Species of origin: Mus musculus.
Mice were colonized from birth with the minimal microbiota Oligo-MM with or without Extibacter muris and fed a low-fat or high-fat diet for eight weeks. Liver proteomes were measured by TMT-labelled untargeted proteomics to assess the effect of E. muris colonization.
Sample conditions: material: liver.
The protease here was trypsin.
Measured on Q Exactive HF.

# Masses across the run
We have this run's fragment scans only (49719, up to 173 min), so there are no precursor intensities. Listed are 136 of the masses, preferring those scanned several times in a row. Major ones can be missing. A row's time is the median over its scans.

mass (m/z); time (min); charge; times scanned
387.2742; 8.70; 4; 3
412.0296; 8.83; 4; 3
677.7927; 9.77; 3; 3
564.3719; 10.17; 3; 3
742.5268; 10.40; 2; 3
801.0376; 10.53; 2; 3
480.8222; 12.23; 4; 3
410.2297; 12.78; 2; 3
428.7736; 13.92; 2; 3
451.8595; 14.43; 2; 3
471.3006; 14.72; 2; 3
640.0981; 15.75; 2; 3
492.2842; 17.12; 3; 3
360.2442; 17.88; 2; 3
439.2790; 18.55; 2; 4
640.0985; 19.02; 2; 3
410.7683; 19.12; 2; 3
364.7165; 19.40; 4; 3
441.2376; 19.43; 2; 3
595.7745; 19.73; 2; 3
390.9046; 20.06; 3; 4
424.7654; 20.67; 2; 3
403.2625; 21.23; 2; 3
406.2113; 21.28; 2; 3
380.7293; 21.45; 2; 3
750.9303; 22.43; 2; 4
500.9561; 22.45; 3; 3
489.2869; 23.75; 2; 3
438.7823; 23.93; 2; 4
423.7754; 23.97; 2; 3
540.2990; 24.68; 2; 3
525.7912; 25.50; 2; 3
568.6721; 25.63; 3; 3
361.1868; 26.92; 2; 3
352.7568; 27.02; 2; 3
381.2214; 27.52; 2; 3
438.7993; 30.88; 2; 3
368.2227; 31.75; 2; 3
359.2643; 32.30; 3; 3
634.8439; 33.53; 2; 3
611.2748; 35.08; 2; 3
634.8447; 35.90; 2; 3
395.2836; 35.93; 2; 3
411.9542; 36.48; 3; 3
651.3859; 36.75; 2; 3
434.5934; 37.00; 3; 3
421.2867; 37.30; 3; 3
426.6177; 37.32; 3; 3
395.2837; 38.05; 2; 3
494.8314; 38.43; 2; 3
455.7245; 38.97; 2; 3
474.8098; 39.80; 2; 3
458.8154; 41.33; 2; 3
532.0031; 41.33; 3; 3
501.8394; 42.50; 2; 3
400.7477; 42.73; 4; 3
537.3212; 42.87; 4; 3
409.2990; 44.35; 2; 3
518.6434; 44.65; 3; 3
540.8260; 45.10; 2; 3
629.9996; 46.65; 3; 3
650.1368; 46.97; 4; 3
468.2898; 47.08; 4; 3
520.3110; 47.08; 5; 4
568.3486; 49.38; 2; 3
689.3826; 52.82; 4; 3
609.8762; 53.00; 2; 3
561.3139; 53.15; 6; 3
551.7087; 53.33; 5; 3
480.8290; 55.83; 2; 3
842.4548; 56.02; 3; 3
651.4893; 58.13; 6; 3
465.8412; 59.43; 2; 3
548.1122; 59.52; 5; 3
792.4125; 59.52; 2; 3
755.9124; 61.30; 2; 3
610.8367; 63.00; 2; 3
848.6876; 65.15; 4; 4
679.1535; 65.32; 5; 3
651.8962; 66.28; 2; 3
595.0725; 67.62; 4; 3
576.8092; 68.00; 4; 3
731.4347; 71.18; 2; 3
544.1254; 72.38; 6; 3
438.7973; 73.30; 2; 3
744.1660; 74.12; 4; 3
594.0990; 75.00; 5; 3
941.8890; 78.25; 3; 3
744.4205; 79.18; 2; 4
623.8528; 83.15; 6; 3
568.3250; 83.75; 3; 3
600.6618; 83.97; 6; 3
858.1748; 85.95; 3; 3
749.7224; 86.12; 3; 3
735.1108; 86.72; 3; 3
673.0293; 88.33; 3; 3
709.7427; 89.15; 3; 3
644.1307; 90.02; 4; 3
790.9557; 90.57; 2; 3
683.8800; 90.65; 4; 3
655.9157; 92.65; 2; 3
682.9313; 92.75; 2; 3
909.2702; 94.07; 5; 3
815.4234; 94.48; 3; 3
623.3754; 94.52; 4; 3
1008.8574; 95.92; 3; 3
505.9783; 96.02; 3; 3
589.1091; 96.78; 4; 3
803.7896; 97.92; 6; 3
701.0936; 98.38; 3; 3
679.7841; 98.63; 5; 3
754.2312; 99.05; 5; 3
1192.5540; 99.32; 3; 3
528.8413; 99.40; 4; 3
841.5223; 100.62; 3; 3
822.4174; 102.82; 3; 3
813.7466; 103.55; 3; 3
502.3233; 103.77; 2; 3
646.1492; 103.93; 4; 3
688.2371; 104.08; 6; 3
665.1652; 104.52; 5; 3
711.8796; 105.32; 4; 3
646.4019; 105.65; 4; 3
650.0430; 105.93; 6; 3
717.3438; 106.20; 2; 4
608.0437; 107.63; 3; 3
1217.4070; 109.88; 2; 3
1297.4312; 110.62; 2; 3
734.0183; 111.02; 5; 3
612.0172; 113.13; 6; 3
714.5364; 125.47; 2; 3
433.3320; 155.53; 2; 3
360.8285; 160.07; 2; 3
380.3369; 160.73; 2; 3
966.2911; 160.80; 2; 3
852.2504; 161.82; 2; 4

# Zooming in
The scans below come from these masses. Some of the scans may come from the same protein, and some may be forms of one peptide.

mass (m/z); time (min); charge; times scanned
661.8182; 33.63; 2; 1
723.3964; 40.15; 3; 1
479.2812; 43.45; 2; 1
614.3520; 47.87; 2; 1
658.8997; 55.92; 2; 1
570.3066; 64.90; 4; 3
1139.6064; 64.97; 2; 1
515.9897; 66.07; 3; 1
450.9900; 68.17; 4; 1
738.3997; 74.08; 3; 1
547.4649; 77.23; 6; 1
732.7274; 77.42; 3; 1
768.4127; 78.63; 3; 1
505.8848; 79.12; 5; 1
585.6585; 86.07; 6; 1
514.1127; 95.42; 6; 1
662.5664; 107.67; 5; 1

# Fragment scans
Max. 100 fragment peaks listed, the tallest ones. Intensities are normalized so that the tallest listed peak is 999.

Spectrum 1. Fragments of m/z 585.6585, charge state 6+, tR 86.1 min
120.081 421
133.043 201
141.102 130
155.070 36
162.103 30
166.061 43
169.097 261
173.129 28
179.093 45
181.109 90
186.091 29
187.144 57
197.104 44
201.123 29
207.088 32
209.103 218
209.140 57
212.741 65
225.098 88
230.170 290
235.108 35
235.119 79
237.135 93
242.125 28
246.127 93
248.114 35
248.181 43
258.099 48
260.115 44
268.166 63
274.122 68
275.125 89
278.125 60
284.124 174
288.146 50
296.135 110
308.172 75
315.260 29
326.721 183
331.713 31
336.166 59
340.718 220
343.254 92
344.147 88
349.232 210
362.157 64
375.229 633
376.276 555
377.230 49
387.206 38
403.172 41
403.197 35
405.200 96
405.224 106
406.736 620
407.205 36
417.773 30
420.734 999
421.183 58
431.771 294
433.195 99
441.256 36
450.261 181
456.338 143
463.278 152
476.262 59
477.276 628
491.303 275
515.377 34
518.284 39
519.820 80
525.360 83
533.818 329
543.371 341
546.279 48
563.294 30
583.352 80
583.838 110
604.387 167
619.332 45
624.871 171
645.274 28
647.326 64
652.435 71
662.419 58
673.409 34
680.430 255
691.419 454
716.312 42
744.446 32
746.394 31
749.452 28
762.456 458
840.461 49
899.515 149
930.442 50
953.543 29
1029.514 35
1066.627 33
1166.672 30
Possible peptides:
1. [TMT6plex]-LLSHC[Carbamidomethyl]LLVTLASHHPADFTPAVHASLDK[TMT6plex] (confidence 99%)
Source protein: Hemoglobin subunit alpha (Hba, P01942) (or a close relative)
Ions assigned: 120.081 imm(F), 133.043 imm(C(cam)), 141.102 int. PA-CO, 169.097 int. PA, 173.129 int. LS-CO, 181.109 int. HA-CO, 197.104 int. SH-CO, 201.123 int. LS, 207.088 int. SH-H2O, 209.103 int. HA, 209.140 int. VH-CO, 225.098 int. SH, 230.170 intact tag, 235.119 int. HP, 237.135 int. VH, 246.127 int. C[Carbamidomethyl]L-CO, 268.166 int. PAV, 274.122 int. C[Carbamidomethyl]L, 275.125 int. HH, 278.125 int. ASH-H2O, 284.124 int. PAD, 296.135 int. ASH, 308.172 int. AVH, 315.260 a1, 331.713 b4-H2O²⁺, 340.718 b4²⁺, 343.254 b1, 344.147 int. SHH-H2O, 362.157 int. SHH, 376.276 y1, 387.206 int. C[Carbamidomethyl]LL, 405.224 int. PAVH, 420.734 b5²⁺, 421.183 int. HPAD, 433.195 int. ASHH, 441.256 y6-H2O²⁺, 450.261 y6²⁺, 456.338 b2, 476.262 int. PAVHA, 477.276 b6²⁺, 491.303 y2, 515.377 a3, 525.360 b3-H2O, 533.818 b7²⁺, 543.371 b3, 563.294 int. PAVHAS, 583.352 b8²⁺, 583.838 y9²⁺, 604.387 y3, 624.871 b9-H2O²⁺, 652.435 a4, 662.419 b4-H2O, 673.409 y4-H2O, 680.430 b4, 691.419 y4, 744.446 y5-H2O, 762.456 y5, 840.461 b5, 899.515 y6, 953.543 b6, 1066.627 b7, 1166.672 y9

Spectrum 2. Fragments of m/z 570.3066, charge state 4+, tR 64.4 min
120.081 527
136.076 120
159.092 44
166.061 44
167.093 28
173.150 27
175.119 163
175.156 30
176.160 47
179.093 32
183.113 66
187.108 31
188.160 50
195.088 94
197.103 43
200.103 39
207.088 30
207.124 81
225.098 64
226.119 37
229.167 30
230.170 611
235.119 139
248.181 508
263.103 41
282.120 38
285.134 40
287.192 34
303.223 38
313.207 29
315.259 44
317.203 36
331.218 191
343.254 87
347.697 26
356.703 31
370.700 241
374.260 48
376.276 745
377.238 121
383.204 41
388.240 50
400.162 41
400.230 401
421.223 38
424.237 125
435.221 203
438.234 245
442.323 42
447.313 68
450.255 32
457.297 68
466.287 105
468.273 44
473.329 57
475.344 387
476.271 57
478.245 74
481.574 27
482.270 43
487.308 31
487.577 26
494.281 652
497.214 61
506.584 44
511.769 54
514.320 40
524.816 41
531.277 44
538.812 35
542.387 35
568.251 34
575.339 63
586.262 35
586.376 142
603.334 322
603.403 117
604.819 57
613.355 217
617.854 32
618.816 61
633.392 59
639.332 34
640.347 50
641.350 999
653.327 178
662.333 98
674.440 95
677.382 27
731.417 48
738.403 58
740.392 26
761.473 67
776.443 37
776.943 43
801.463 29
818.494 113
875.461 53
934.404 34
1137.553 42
Possible peptides:
1. [TMT6plex]-TYFPHFDVSHGSAQVK[TMT6plex] (confidence 99%)
Source protein: Hemoglobin subunit alpha (Hba, P01942) (or a close relative)
Ions assigned: 120.081 imm(F), 136.076 imm(Y), 167.093 int. HG-CO, 187.108 int. VS, 195.088 int. HG, 197.103 int. SH-CO, 200.103 int. AQ, 207.088 int. SH-H2O, 207.124 int. PH-CO, 225.098 int. SH, 230.170 intact tag, 235.119 int. PH, 263.103 int. FD, 282.120 int. SHG, 285.134 int. HF, 303.223 a1, 331.218 b1, 376.276 y1, 400.162 int. HFD, 438.234 b5²⁺, 466.287 a2, 475.344 y2, 476.271 b2-H2O, 487.577 b10³⁺, 494.281 b2, 497.214 int. PHFD, 506.584 b11³⁺, 511.769 b6²⁺, 586.376 y3-NH3, 603.403 y3, 613.355 a3, 618.816 b8²⁺, 641.350 b3, 653.327 b9-H2O²⁺, 662.333 b9²⁺, 674.440 y4, 738.403 b4, 761.473 y5, 801.463 y6-NH3, 818.494 y6, 875.461 b5, 1137.553 b7

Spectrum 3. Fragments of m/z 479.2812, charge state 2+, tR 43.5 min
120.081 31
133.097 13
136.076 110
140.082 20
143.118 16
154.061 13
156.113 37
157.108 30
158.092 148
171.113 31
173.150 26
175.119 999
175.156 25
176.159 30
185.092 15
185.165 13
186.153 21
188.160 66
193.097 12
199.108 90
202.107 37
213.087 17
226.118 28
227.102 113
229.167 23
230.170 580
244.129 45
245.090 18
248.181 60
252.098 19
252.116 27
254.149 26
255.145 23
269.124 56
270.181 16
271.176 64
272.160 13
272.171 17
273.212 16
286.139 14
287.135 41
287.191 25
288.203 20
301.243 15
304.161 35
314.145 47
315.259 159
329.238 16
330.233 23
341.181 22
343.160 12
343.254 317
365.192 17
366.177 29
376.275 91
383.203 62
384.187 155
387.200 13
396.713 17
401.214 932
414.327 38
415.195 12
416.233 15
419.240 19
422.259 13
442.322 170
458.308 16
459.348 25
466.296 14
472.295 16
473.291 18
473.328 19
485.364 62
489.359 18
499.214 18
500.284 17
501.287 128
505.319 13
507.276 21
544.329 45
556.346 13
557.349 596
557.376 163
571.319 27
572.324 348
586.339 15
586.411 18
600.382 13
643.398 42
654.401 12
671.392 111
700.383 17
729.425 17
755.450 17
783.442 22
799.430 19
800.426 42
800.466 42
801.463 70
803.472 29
Possible peptides: no confident match

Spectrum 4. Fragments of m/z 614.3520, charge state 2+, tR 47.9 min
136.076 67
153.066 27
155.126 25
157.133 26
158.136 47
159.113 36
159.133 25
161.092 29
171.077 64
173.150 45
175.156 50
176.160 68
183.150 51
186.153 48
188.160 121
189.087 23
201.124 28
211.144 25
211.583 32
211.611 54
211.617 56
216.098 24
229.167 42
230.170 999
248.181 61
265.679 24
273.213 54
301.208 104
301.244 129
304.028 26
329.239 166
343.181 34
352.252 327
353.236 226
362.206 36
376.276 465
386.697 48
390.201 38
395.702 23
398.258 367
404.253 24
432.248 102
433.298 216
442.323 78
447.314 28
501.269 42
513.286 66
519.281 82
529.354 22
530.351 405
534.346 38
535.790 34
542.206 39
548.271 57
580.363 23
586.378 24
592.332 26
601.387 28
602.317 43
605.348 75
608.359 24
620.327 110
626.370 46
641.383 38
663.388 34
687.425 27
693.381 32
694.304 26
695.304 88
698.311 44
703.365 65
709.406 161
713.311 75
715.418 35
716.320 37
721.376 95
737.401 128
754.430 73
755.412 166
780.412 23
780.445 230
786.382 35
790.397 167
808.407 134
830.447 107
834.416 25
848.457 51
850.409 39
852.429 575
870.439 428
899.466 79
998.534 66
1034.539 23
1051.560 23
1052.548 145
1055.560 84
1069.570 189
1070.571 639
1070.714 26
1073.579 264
Possible peptides:
1. [TMT6plex]-VLSGEDK[TMT6plex] plus a sodium ion in place of a proton (+21.982 Da), site not determined (confidence 90%)
Source protein: Hemoglobin subunit alpha (Hba, P01942) (or a close relative)
Ions assigned: 230.170 intact tag, 301.244 a1, 329.239 b1, 376.276 y1, 442.323 b2, 529.354 b3, 586.378 b4, 605.348 precursor-H2O²⁺, 709.406 a5, 737.401 b5, 786.382 y5, 834.416 b6-H2O, 852.429 b6, 899.466 y6

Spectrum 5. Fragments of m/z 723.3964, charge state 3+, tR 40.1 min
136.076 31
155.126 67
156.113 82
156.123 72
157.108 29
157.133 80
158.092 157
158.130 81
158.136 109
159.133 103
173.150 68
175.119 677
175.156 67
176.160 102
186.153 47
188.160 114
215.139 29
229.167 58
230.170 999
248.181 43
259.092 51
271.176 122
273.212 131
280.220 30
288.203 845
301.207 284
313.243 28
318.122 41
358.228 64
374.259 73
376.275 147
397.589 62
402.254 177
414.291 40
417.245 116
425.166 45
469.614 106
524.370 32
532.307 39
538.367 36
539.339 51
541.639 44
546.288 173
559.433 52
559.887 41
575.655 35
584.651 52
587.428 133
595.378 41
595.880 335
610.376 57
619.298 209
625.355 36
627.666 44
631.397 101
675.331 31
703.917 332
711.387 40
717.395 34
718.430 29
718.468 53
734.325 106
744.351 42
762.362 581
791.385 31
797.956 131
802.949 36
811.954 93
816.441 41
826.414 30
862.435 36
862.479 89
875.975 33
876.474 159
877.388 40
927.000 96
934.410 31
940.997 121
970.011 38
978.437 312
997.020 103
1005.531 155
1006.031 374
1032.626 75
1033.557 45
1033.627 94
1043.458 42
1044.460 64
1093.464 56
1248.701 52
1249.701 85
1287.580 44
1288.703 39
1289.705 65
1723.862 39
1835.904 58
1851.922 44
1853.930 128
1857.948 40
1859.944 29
Possible peptides:
1. [TMT6plex]-K[TMT6plex]MK[TMT6plex]DTDSEEEIR (confidence 99%)
Source protein: Calmodulin-1 (Calm1, P0DP26) (or a close relative)
Ions assigned: 157.108 y1-H2O, 158.092 y1-NH3, 175.119 y1, 230.170 intact tag, 259.092 int. EE, 271.176 y2-NH3, 288.203 y2, 417.245 y3, 538.367 b3²⁺, 546.288 y4, 559.433 a1, 587.428 b1, 595.880 b4²⁺, 675.331 y5, 703.917 b6²⁺, 717.395 precursor-H2O³⁺, 718.468 b2, 744.351 y6-H2O, 762.362 y6, 791.385 y11²⁺, 802.949 b8-H2O²⁺, 811.954 b8²⁺, 876.474 b9²⁺, 877.388 y7, 940.997 b10²⁺, 978.437 y8, 1093.464 y9

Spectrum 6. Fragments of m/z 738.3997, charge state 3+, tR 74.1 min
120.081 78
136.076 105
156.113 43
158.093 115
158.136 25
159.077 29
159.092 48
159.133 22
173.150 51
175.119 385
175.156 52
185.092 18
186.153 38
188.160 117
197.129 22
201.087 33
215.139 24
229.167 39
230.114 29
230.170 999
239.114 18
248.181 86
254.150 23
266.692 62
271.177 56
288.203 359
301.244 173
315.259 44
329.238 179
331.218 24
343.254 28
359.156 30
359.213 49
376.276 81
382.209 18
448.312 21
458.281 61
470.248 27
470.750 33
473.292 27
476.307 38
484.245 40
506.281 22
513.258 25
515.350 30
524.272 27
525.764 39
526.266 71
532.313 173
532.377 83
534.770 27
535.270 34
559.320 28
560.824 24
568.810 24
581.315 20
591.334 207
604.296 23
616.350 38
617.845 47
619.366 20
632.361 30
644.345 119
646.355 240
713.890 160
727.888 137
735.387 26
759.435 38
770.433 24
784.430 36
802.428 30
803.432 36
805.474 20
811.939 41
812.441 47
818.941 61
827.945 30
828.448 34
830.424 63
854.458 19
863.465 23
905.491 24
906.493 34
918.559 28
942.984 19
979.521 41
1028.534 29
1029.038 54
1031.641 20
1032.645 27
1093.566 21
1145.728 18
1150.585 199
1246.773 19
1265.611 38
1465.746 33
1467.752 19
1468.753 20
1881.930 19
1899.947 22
Possible peptides:
1. [TMT6plex]-VFDK[TMT6plex]DGNGYISAAELR (confidence 90%)
Source protein: Calmodulin-1 (Calm1, P0DP26)
Ions assigned: 120.081 imm(F), 136.076 imm(Y), 158.093 y1-NH3, 159.077 int. SA, 175.119 y1, 201.087 int. AE, 230.114 int. SAA, 230.170 intact tag, 271.177 y2-NH3, 288.203 y2, 301.244 a1, 329.238 b1, 359.156 int. SAAE, 448.312 a2, 473.292 int. DK[TMT6plex], 476.307 b2, 532.313 b5²⁺, 559.320 y5, 560.824 b6²⁺, 591.334 b3, 617.845 b7²⁺, 646.355 y6, 727.888 b9²⁺, 735.387 int. FDK[TMT6plex]D, 759.435 y7, 784.430 b10²⁺, 803.432 y13-NH3²⁺, 811.939 y13²⁺, 812.441 y13²⁺+i, 818.941 b11-H2O²⁺, 827.945 b11²⁺, 828.448 b11²⁺+i, 854.458 b12-H2O²⁺, 863.465 b12²⁺, 942.984 y15²⁺, 979.521 y9, 1093.566 y10, 1150.585 y11, 1265.611 y12

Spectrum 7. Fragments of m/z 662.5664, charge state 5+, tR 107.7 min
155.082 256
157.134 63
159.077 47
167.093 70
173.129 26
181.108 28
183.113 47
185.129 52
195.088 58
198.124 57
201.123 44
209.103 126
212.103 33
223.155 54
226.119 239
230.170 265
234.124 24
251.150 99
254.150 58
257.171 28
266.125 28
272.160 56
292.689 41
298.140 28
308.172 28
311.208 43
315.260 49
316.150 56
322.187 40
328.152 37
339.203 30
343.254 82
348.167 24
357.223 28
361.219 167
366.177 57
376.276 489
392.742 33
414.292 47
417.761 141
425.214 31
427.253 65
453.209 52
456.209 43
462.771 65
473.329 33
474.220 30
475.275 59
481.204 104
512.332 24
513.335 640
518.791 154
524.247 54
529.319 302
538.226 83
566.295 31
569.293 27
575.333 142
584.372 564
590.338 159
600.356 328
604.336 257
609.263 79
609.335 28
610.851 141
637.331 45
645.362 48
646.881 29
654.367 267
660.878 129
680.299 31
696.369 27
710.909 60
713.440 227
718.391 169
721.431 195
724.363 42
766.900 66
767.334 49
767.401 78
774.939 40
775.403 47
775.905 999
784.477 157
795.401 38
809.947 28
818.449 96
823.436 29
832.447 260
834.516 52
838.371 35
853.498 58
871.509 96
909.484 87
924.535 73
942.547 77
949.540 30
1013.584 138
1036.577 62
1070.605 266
Possible peptides:
1. [TMT6plex]-IADALASAAGHLDDLPGALSALSDLHAHK[TMT6plex] (confidence 99%)
Source protein: a variant or close relative of Hemoglobin subunit alpha (Hba, P01942)
Ions assigned: 155.082 int. PG, 157.134 int. AL-CO, 159.077 int. AS, 167.093 int. GH-CO, 173.129 int. LS-CO, 181.108 int. HA-CO, 183.113 int. LS-H2O, 185.129 int. AL, 195.088 int. GH, 201.123 int. LS, 209.103 int. HA, 223.155 int. HL-CO, 226.119 int. PGA, 230.170 intact tag, 251.150 int. HL, 254.150 int. LAS-H2O, 257.171 y2²⁺, 266.125 int. AGH, 272.160 int. LAS, 292.689 y3²⁺, 298.140 int. LSD-H2O, 308.172 int. GHL, 315.260 a1, 316.150 int. LSD, 322.187 int. LHA, 339.203 int. LPGA, 343.254 b1, 361.219 y4²⁺, 366.177 int. HLD, 376.276 y1, 414.292 b2, 417.761 y5²⁺, 453.209 int. SDLH, 475.275 y6²⁺, 481.204 int. HLDD, 513.335 y2, 518.791 y7²⁺, 529.319 b3, 575.333 y8²⁺, 584.372 y3, 600.356 b4, 604.336 b11²⁺, 610.851 y9²⁺, 645.362 y10-H2O²⁺, 654.367 y10²⁺, 660.878 b12²⁺, 710.909 y11²⁺, 713.440 b5, 718.391 b13²⁺, 721.431 y4, 766.900 b14-H2O²⁺, 767.401 b14-H2O²⁺+i, 774.939 y13²⁺, 775.905 b14²⁺, 784.477 b6, 823.436 b15-H2O²⁺, 832.447 b15²⁺, 834.516 y5, 853.498 b7-H2O, 871.509 b7, 909.484 b17²⁺, 924.535 b8-H2O, 942.547 b8, 949.540 y6, 1013.584 b9, 1036.577 y7, 1070.605 b10

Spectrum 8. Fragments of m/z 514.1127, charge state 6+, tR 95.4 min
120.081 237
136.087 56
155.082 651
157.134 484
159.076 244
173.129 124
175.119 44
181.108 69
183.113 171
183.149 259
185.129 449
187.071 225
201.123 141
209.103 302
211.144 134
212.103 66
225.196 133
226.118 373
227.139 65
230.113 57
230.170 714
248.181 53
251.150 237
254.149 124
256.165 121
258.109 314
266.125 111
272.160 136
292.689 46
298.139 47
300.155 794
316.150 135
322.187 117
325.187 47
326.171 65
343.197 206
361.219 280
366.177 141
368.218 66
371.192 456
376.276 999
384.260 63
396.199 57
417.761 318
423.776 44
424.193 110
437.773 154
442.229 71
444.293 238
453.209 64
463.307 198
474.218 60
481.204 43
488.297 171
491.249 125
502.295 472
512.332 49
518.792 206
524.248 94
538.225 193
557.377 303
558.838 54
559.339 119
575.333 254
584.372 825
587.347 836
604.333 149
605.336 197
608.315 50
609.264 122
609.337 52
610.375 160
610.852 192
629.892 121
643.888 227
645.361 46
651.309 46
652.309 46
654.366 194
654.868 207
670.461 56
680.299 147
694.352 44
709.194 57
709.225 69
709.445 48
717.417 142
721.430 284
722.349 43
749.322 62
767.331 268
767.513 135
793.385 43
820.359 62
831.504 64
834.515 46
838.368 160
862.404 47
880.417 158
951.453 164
Compared with scan 7, the neutral mass is about 229.16 Da lighter. Shared peaks include scan 7's y4, y4²⁺, y5, y5²⁺, y7²⁺, y8²⁺, y9²⁺ and y10²⁺. Shifted by that mass: that scan's b2 to 185.129, b3 to 300.155, b4 to 371.192.
Possible peptides:
1. IADALASAAGHLDDLPGALSALSDLHAHK[TMT6plex] (confidence 90%)
Source protein: a variant or close relative of Hemoglobin subunit alpha (Hba, P01942)
Ions assigned: 157.134 a2, 185.129 b2, 212.103 int. ASA-H2O, 226.118 int. PGA, 230.113 int. ASA, 230.170 intact tag, 256.165 int. ALA, 258.109 int. ADA, 266.125 int. AGH, 272.160 a3, 292.689 y3²⁺, 298.139 int. LSD-H2O, 300.155 b3, 316.150 int. LSD, 322.187 int. LHA, 326.171 int. DLP, 343.197 a4, 361.219 y4²⁺, 366.177 int. HLD, 371.192 b4, 376.276 y1, 417.761 y5²⁺, 453.209 int. SDLH, 481.204 int. HLDD, 518.792 y7²⁺, 575.333 y8²⁺, 584.372 y3, 610.852 y9²⁺, 645.361 y10-H2O²⁺, 654.366 y10²⁺, 654.868 y10²⁺+i, 721.430 y4, 834.515 y5

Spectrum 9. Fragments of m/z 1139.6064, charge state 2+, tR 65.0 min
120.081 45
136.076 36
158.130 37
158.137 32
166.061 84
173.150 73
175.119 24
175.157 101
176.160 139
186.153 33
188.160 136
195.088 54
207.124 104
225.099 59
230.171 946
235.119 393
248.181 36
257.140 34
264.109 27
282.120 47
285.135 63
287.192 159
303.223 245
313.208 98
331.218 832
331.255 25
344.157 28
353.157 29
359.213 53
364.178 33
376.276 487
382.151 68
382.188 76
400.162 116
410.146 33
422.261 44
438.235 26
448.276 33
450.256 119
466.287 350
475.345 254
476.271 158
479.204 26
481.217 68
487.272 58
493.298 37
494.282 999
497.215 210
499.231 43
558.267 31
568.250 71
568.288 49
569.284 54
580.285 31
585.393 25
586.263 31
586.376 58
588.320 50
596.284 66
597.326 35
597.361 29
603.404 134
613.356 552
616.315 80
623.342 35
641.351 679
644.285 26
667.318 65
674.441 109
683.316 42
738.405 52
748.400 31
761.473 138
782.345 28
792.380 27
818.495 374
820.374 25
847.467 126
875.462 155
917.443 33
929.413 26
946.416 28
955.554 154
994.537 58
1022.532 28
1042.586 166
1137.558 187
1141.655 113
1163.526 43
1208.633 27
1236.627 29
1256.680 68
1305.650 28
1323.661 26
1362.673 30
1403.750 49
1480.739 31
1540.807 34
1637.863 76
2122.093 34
The same neutral mass as scan 2, at another charge. Recurring here: that scan's b5, b7, y1, y2, y3, y4, y5 and y6.
Possible peptides:
1. [TMT6plex]-TYFPHFDVSHGSAQVK[TMT6plex] (confidence 99%)
Source protein: Hemoglobin subunit alpha (Hba, P01942) (or a close relative)
Ions assigned: 120.081 imm(F), 136.076 imm(Y), 195.088 int. HG, 207.124 int. PH-CO, 225.099 int. SH, 230.171 intact tag, 235.119 int. PH, 257.140 int. HF-CO, 264.109 int. SHG-H2O, 282.120 int. SHG, 285.135 int. HF, 303.223 a1, 331.218 b1, 344.157 int. GSAQ, 353.157 int. HGSA, 376.276 y1, 382.188 int. FPH, 400.162 int. HFD, 466.287 a2, 475.345 y2, 476.271 b2-H2O, 494.282 b2, 497.215 int. PHFD, 499.231 int. HFDV, 585.393 y3-H2O, 586.376 y3-NH3, 596.284 int. PHFDV, 603.404 y3, 613.356 a3, 623.342 b3-H2O, 641.351 b3, 674.441 y4, 683.316 int. PHFDVS, 738.405 b4, 761.473 y5, 818.495 y6, 847.467 a5, 875.462 b5, 955.554 y7, 994.537 a6, 1022.532 b6, 1042.586 y8, 1137.558 b7, 1141.655 y9, 1208.633 a8, 1236.627 b8, 1256.680 y10, 1305.650 b9-H2O, 1323.661 b9, 1403.750 y11, 1540.807 y12, 1637.863 y13

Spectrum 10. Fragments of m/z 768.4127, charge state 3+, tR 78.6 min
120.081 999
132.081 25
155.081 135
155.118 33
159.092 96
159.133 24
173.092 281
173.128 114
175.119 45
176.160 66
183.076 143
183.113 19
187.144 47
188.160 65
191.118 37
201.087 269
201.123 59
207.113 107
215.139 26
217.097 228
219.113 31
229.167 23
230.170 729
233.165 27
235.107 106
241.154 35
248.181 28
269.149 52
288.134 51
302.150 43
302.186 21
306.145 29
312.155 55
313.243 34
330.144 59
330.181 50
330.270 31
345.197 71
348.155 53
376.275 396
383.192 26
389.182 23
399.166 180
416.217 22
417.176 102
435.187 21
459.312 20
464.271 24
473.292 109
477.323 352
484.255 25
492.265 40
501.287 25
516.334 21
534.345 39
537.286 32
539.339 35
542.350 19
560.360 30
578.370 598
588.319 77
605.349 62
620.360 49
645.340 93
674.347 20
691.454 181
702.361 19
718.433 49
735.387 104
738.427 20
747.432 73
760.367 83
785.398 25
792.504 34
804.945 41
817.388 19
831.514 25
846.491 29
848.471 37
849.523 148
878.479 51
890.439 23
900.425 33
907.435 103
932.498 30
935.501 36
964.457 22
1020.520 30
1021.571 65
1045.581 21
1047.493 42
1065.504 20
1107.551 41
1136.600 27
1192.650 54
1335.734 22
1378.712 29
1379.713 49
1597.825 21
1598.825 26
Possible peptides:
1. EAFSLFDK[TMT6plex]DGDGTITTK[TMT6plex] (confidence 99%)
Source protein: Calmodulin-1 (Calm1, P0DP26)
Ions assigned: 120.081 imm(F), 173.092 a2, 173.128 int. SL-CO, 183.076 b2-H2O, 183.113 int. SL-H2O, 187.144 int. TI-CO, 191.118 int. AF-CO, 201.087 b2, 201.123 int. SL, 207.113 int. FS-CO, 215.139 int. TI, 217.097 int. FS-H2O, 219.113 int. AF, 230.170 intact tag, 235.107 int. FS, 288.134 int. AFS-H2O, 306.145 int. AFS, 330.144 b3-H2O, 348.155 b3, 376.275 y1, 417.176 b4-H2O, 435.187 b4, 459.312 y2-H2O, 473.292 int. DK[TMT6plex], 477.323 y2, 560.360 y3-H2O, 578.370 y3, 588.319 int. DK[TMT6plex]D, 620.360 int. FDK[TMT6plex], 645.340 int. DK[TMT6plex]DG, 691.454 y4, 735.387 int. FDK[TMT6plex]D, 738.427 y10-H2O²⁺, 747.432 y10²⁺, 792.504 y5, 804.945 y11²⁺, 831.514 y6-H2O, 849.523 y6, 878.479 y12²⁺, 1021.571 y8, 1136.600 y9

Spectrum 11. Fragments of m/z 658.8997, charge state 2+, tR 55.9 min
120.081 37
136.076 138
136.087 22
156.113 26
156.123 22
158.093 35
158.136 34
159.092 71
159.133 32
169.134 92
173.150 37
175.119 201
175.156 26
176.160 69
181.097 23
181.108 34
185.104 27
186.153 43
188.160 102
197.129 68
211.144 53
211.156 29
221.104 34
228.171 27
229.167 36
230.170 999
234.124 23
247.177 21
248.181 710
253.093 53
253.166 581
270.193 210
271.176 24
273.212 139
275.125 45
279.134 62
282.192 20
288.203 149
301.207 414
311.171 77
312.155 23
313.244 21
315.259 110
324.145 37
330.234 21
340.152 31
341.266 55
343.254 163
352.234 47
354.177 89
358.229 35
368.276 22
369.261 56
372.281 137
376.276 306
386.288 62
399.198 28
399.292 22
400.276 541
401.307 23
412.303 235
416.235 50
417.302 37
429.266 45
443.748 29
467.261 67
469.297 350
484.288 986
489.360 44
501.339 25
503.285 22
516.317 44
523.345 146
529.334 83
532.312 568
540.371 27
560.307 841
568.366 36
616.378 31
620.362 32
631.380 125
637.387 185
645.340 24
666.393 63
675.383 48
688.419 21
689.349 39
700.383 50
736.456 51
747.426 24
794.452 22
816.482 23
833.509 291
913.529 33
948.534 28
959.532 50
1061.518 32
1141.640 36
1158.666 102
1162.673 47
Possible peptides:
1. LRVDPVNFK[TMT6plex] (confidence 99%)
Source protein: Hemoglobin subunit alpha (Hba, P01942) (or a close relative)
Ions assigned: 120.081 imm(F), 230.170 intact tag, 253.166 b2-NH3, 270.193 b2, 311.171 int. PVN, 312.155 int. VDP, 341.266 a3, 352.234 b3-NH3, 369.261 b3, 376.276 y1, 467.261 b4-NH3, 484.288 b4, 523.345 y2, 620.362 y3-NH3, 637.387 y3, 736.456 y4, 794.452 b7, 816.482 y5-NH3, 833.509 y5, 948.534 y6

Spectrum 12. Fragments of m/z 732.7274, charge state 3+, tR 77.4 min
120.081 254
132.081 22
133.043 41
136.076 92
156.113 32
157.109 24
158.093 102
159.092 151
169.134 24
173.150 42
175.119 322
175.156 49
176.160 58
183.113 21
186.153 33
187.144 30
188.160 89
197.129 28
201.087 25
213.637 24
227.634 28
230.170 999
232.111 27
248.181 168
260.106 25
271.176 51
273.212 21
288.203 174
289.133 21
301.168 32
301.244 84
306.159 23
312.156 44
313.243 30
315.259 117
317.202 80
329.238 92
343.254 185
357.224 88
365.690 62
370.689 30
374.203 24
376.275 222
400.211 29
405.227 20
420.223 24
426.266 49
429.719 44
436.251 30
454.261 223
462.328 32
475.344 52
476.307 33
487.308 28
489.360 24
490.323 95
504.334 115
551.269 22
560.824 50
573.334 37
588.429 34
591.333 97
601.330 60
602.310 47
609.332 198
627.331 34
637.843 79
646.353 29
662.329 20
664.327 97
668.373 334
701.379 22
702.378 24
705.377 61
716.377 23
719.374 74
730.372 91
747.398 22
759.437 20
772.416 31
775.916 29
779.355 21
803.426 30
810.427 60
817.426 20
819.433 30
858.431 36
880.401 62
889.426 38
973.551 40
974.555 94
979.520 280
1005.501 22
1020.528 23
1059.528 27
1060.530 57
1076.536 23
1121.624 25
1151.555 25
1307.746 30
Against scan 6, this peptide measures about 17.02 Da lighter. Shared peaks include that scan's b2, b3, b6²⁺, y1, y2, y6, y7 and y9. Shifted by that mass, divided by the ion's charge: that scan's b7²⁺ to 609.332, b9²⁺ to 719.374, b10²⁺ to 775.916, b11²⁺ to 819.433, y10 to 1076.536.
Possible peptides:
1. [TMT6plex]-VFDK[TMT6plex]DGN[Ammonia-loss]GYISAAELR (confidence 90%)
Source protein: Calmodulin-1 (Calm1, P0DP26)
Ions assigned: 120.081 imm(F), 136.076 imm(Y), 157.109 y1-H2O, 158.093 y1-NH3, 175.119 y1, 230.170 intact tag, 271.176 y2-NH3, 288.203 y2, 301.244 a1, 329.238 b1, 476.307 b2, 560.824 b6²⁺, 591.333 b3, 609.332 b7²⁺, 627.331 int. K[TMT6plex]DGN[Ammonia-loss], 637.843 b8²⁺, 646.353 y6, 719.374 b9²⁺, 759.437 y7, 775.916 b10²⁺, 803.426 y13²⁺, 810.427 b11-H2O²⁺, 819.433 b11²⁺, 979.520 y9, 1076.536 y10

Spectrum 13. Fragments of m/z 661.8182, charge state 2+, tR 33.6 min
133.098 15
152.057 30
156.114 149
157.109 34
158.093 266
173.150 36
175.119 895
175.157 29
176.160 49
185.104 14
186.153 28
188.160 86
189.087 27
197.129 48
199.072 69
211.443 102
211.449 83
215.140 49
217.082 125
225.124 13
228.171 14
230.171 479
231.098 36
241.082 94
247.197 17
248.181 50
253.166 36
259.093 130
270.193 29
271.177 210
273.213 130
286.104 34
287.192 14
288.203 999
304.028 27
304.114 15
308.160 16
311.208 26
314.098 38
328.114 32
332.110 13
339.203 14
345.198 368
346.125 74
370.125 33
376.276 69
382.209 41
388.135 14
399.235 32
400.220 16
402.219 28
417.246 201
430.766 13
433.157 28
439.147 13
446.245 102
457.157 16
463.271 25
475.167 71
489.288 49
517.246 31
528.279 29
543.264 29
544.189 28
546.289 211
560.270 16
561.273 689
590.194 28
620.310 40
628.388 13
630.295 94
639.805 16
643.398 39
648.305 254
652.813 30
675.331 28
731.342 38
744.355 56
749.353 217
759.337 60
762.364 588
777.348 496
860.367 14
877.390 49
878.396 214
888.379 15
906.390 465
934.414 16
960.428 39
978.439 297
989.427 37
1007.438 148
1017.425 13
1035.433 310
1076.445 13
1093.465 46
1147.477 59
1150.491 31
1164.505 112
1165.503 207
Compared with scan 5, the neutral mass is about 845.55 Da lighter. Shared peaks include that scan's y1, y2, y3, y4, y5, y6, y7 and y8.
Possible peptides:
1. [TMT6plex]-DTDSEEEIR (confidence 99%)
Source protein: Calmodulin-1 (Calm1, P0DP26) (or a close relative)
Ions assigned: 157.109 y1-H2O, 158.093 y1-NH3, 175.119 y1, 189.087 int. TD-CO, 199.072 int. TD-H2O, 217.082 int. TD, 230.171 intact tag, 231.098 int. EE-CO, 241.082 int. EE-H2O, 259.093 int. EE, 270.193 y2-H2O, 271.177 y2-NH3, 286.104 int. TDS-H2O, 288.203 y2, 304.114 int. TDS, 314.098 int. DSE-H2O, 328.114 int. SEE-H2O, 332.110 int. DSE, 345.198 b1, 346.125 int. SEE, 370.125 int. EEE-H2O, 388.135 int. EEE, 399.235 y3-H2O, 400.220 y3-NH3, 417.246 y3, 433.157 int. TDSE, 446.245 b2, 475.167 int. SEEE, 528.279 y4-H2O, 543.264 b3-H2O, 546.289 y4, 561.273 b3, 620.310 a4, 630.295 b4-H2O, 648.305 b4, 652.813 precursor-H2O²⁺, 675.331 y5, 744.355 y6-H2O, 749.353 a5, 759.337 b5-H2O, 762.364 y6, 777.348 b5, 860.367 y7-NH3, 877.390 y7, 878.396 a6, 888.379 b6-H2O, 906.390 b6, 960.428 y8-H2O, 978.439 y8, 1007.438 a7, 1017.425 b7-H2O, 1035.433 b7

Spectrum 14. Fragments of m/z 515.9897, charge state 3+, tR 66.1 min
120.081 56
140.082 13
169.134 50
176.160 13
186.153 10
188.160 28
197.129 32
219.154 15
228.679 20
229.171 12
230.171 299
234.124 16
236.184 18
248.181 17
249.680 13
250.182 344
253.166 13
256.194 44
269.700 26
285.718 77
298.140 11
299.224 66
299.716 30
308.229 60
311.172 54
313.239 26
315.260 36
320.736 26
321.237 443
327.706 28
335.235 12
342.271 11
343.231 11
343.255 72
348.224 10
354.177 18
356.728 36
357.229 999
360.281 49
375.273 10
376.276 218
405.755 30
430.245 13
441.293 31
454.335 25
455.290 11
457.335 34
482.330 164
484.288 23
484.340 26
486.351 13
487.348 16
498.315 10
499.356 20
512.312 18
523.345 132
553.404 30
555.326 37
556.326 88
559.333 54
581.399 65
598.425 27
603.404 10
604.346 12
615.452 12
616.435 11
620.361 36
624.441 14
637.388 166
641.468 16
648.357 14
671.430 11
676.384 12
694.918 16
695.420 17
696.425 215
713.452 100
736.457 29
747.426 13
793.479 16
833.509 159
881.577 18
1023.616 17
Relative to scan 11, this peptide measures about 229.16 Da heavier. Shared peaks include scan 11's y1, y2, y3, y4 and y5. Moved by the same mass: scan 11's b2 to 499.356, b3 to 598.425, b4 to 713.452, b7 to 1023.616.
Possible peptides:
1. [TMT6plex]-LRVDPVNFK[TMT6plex] (confidence 99%)
Source protein: Hemoglobin subunit alpha (Hba, P01942) (or a close relative)
Ions assigned: 120.081 imm(F), 169.134 int. PV-CO, 197.129 int. PV, 230.171 intact tag, 250.182 b2²⁺, 299.716 b3²⁺, 311.172 int. PVN, 315.260 a1, 343.255 b1, 348.224 b4-H2O²⁺, 357.229 b4²⁺, 376.276 y1, 405.755 b5²⁺, 455.290 b6²⁺, 482.330 b2-NH3, 499.356 b2, 512.312 b7²⁺, 523.345 y2, 581.399 b3-NH3, 598.425 b3, 620.361 y3-NH3, 637.388 y3, 696.425 b4-NH3, 713.452 b4, 736.457 y4, 793.479 b5-NH3, 833.509 y5, 1023.616 b7

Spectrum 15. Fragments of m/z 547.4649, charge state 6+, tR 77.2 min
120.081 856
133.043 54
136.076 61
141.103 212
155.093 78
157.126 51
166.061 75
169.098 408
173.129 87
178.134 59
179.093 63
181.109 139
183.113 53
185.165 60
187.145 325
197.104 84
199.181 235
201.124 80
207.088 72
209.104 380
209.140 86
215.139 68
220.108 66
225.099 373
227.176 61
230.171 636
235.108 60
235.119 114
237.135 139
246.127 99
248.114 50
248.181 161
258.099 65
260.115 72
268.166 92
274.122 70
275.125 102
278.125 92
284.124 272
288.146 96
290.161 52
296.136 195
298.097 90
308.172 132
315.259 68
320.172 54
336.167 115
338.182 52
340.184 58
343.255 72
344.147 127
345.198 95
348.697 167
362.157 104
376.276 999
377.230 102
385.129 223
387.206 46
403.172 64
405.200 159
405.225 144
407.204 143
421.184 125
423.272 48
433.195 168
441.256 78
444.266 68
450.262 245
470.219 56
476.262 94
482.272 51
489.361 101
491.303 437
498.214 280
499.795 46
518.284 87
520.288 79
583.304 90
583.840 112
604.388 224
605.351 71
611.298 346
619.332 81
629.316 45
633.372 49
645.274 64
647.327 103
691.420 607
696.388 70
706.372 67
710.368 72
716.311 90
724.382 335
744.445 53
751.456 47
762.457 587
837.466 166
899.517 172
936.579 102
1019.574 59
Against scan 1, this peptide measures about 229.16 Da lighter. Recurring here: scan 1's y1, y2, y3, y4, y5, y6, y6²⁺ and y9²⁺. Shifted by that mass: that scan's b2 to 227.176, b5 to 611.298, b6 to 724.382, b7 to 837.466.
Possible peptides:
1. LLSHC[Carbamidomethyl]LLVTLASHHPADFTPAVHASLDK[TMT6plex] (confidence 90%)
Source protein: Hemoglobin subunit alpha (Hba, P01942) (or a close relative)
Ions assigned: 120.081 imm(F), 133.043 imm(C(cam)), 199.181 a2, 227.176 b2, 230.171 intact tag, 268.166 int. PAV, 278.125 int. ASH-H2O, 284.124 int. PAD, 296.136 int. ASH, 308.172 int. AVH, 320.172 int. LSH-H2O, 338.182 int. LSH, 344.147 int. SHH-H2O, 362.157 int. SHH, 376.276 y1, 385.129 int. SHC[Carbamidomethyl], 387.206 int. C[Carbamidomethyl]LL, 405.225 int. PAVH, 421.184 int. HPAD, 433.195 int. ASHH, 441.256 y6-H2O²⁺, 450.262 y6²⁺, 476.262 int. PAVHA, 491.303 y2, 498.214 int. LSHC[Carbamidomethyl], 499.795 y7²⁺, 583.304 a5, 583.840 y9²⁺, 604.388 y3, 611.298 b5, 691.420 y4, 696.388 a6, 706.372 b6-H2O, 724.382 b6, 744.445 y5-H2O, 762.457 y5, 837.466 b7, 899.517 y6, 1019.574 b9-H2O

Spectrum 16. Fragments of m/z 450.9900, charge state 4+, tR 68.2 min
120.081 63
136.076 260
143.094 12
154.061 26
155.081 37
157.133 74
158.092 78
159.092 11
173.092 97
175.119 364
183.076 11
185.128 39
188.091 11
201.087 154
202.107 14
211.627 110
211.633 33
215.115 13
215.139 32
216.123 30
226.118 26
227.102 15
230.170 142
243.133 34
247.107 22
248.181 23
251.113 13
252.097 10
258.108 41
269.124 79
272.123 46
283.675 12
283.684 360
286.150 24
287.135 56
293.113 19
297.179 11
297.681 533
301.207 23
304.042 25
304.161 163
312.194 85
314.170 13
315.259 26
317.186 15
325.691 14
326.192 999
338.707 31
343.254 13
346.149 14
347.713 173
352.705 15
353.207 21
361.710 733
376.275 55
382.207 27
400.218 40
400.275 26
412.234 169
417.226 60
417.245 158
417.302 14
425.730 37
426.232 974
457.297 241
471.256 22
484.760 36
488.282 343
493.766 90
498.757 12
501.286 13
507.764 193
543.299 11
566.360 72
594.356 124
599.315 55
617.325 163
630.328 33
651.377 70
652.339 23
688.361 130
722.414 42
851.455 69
Possible peptides:
1. [TMT6plex]-IGGHGAEYVAEALER (confidence 99%)
Source protein: a variant or close relative of Hemoglobin subunit alpha (Hba, P01942)
Ions assigned: 136.076 imm(Y), 157.133 int. AL-CO, 158.092 y1-NH3, 173.092 int. AE-CO, 175.119 y1, 183.076 int. AE-H2O, 185.128 int. AL, 201.087 int. AE, 215.139 int. LE-CO, 230.170 intact tag, 243.133 int. LE, 258.108 int. GAE, 272.123 int. AEA, 286.150 y2-H2O, 287.135 y2-NH3, 293.113 int. EY, 297.681 b4²⁺, 304.161 y2, 314.170 int. EAL, 315.259 a1, 317.186 b5-H2O²⁺, 326.192 b5²⁺, 343.254 b1, 352.705 b6-H2O²⁺, 361.710 b6²⁺, 400.218 y3-NH3, 400.275 b2, 417.226 b7-H2O²⁺, 417.245 y3, 426.232 b7²⁺, 457.297 b3, 471.256 y4-NH3, 488.282 y4, 498.757 b8-H2O²⁺, 507.764 b8²⁺, 566.360 a4, 594.356 b4, 599.315 y5-H2O, 617.325 y5, 651.377 b5, 688.361 y6, 722.414 b6, 851.455 b7

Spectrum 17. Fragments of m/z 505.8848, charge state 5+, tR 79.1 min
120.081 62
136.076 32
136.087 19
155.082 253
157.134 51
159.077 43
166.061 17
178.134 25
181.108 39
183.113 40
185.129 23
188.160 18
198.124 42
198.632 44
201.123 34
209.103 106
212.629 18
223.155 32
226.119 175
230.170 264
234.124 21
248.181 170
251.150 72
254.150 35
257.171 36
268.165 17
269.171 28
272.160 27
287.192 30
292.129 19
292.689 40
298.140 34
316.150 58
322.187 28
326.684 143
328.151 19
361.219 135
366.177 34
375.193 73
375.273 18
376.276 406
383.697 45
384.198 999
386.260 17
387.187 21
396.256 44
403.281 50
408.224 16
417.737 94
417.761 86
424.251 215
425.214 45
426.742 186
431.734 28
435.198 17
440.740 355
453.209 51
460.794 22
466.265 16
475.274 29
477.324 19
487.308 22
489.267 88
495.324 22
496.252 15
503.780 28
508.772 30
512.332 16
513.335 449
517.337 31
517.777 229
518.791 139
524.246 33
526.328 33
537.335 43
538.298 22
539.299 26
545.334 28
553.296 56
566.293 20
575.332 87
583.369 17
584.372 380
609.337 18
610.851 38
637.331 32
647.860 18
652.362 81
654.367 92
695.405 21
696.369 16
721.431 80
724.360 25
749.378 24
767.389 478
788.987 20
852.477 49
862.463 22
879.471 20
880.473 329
Compared with scan 8, the neutral mass is about 554.24 Da lighter. The peaks in common include scan 8's y3²⁺, y4, y4²⁺, y5²⁺, y7²⁺, y8²⁺, y9²⁺ and y10²⁺.
Possible peptides:
1. [TMT6plex]-GHLDDLPGALSALSDLHAHK[TMT6plex] (confidence 99%)
Source protein: Hemoglobin subunit alpha (Hba, P01942) (or a close relative)
Ions assigned: 155.082 int. PG, 157.134 int. AL-CO, 159.077 int. SA, 181.108 int. HA-CO, 183.113 int. LS-H2O, 185.129 int. AL, 201.123 int. LS, 209.103 int. HA, 212.629 b2²⁺, 223.155 int. HL-CO, 226.119 int. PGA, 230.170 intact tag, 251.150 int. HL, 254.150 int. ALS-H2O, 257.171 y2²⁺, 268.165 int. LPG, 269.171 b3²⁺, 272.160 int. ALS, 287.192 b1, 292.689 y3²⁺, 298.140 int. LSD-H2O, 316.150 int. LSD, 322.187 int. LHA, 326.684 b4²⁺, 361.219 y4²⁺, 366.177 int. HLD, 375.193 b5-H2O²⁺, 376.276 y1, 384.198 b5²⁺, 387.187 int. ALSD, 396.256 a2, 417.761 y5²⁺, 424.251 b2, 431.734 b6-H2O²⁺, 440.740 b6²⁺, 453.209 int. SDLH, 466.265 y6-H2O²⁺, 475.274 y6²⁺, 489.267 b7²⁺, 495.324 y2-H2O, 508.772 b8-H2O²⁺, 513.335 y2, 517.777 b8²⁺, 518.791 y7²⁺, 537.335 b3, 553.296 b9²⁺, 575.332 y8²⁺, 584.372 y3, 610.851 y9²⁺, 652.362 b4, 654.367 y10²⁺, 721.431 y4, 749.378 b5-H2O, 767.389 b5, 852.477 a6, 862.463 b6-H2O, 880.473 b6

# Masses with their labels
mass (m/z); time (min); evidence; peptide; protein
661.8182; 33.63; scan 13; [TMT6plex]-DTDSEEEIR; Calm1 (or a close relative)
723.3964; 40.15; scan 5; [TMT6plex]-K[TMT6plex]MK[TMT6plex]DTDSEEEIR; Calm1 (or a close relative)
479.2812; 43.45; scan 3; unlabelled; -
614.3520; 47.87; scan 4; [TMT6plex]-VLSGEDK[TMT6plex] with a sodium ion in place of a proton (+21.982 Da) (unlocalised); Hba (or a close relative)
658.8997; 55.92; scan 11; LRVDPVNFK[TMT6plex]; Hba (or a close relative)
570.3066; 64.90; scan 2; [TMT6plex]-TYFPHFDVSHGSAQVK[TMT6plex]; Hba (or a close relative)
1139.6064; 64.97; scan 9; [TMT6plex]-TYFPHFDVSHGSAQVK[TMT6plex]; Hba (or a close relative)
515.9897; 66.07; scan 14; [TMT6plex]-LRVDPVNFK[TMT6plex]; Hba (or a close relative)
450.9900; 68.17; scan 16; [TMT6plex]-IGGHGAEYVAEALER; a variant or close relative of Hba
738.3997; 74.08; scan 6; [TMT6plex]-VFDK[TMT6plex]DGNGYISAAELR; Calm1
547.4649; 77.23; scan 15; LLSHC[Carbamidomethyl]LLVTLASHHPADFTPAVHASLDK[TMT6plex]; Hba (or a close relative)
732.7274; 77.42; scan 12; [TMT6plex]-VFDK[TMT6plex]DGN[Ammonia-loss]GYISAAELR; Calm1
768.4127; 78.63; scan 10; EAFSLFDK[TMT6plex]DGDGTITTK[TMT6plex]; Calm1
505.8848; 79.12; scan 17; [TMT6plex]-GHLDDLPGALSALSDLHAHK[TMT6plex]; Hba (or a close relative)
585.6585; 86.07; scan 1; [TMT6plex]-LLSHC[Carbamidomethyl]LLVTLASHHPADFTPAVHASLDK[TMT6plex]; Hba (or a close relative)
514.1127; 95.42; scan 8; IADALASAAGHLDDLPGALSALSDLHAHK[TMT6plex]; a variant or close relative of Hba
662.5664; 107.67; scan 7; [TMT6plex]-IADALASAAGHLDDLPGALSALSDLHAHK[TMT6plex]; a variant or close relative of Hba

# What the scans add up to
- Scans 1, 2, 4, 7, 8, 9, 11, 14, 15, 16 and 17: 7 peptides of Hemoglobin subunit alpha (Hba, P01942) or of its close relatives.
- Scans 5, 6, 10, 12 and 13: 4 peptides of Calmodulin-1 (Calm1, P0DP26). These scans cover residues 15-31, 76-87 and 92-107 of its 149 residues. 2 of the peptides could also come from a close relative.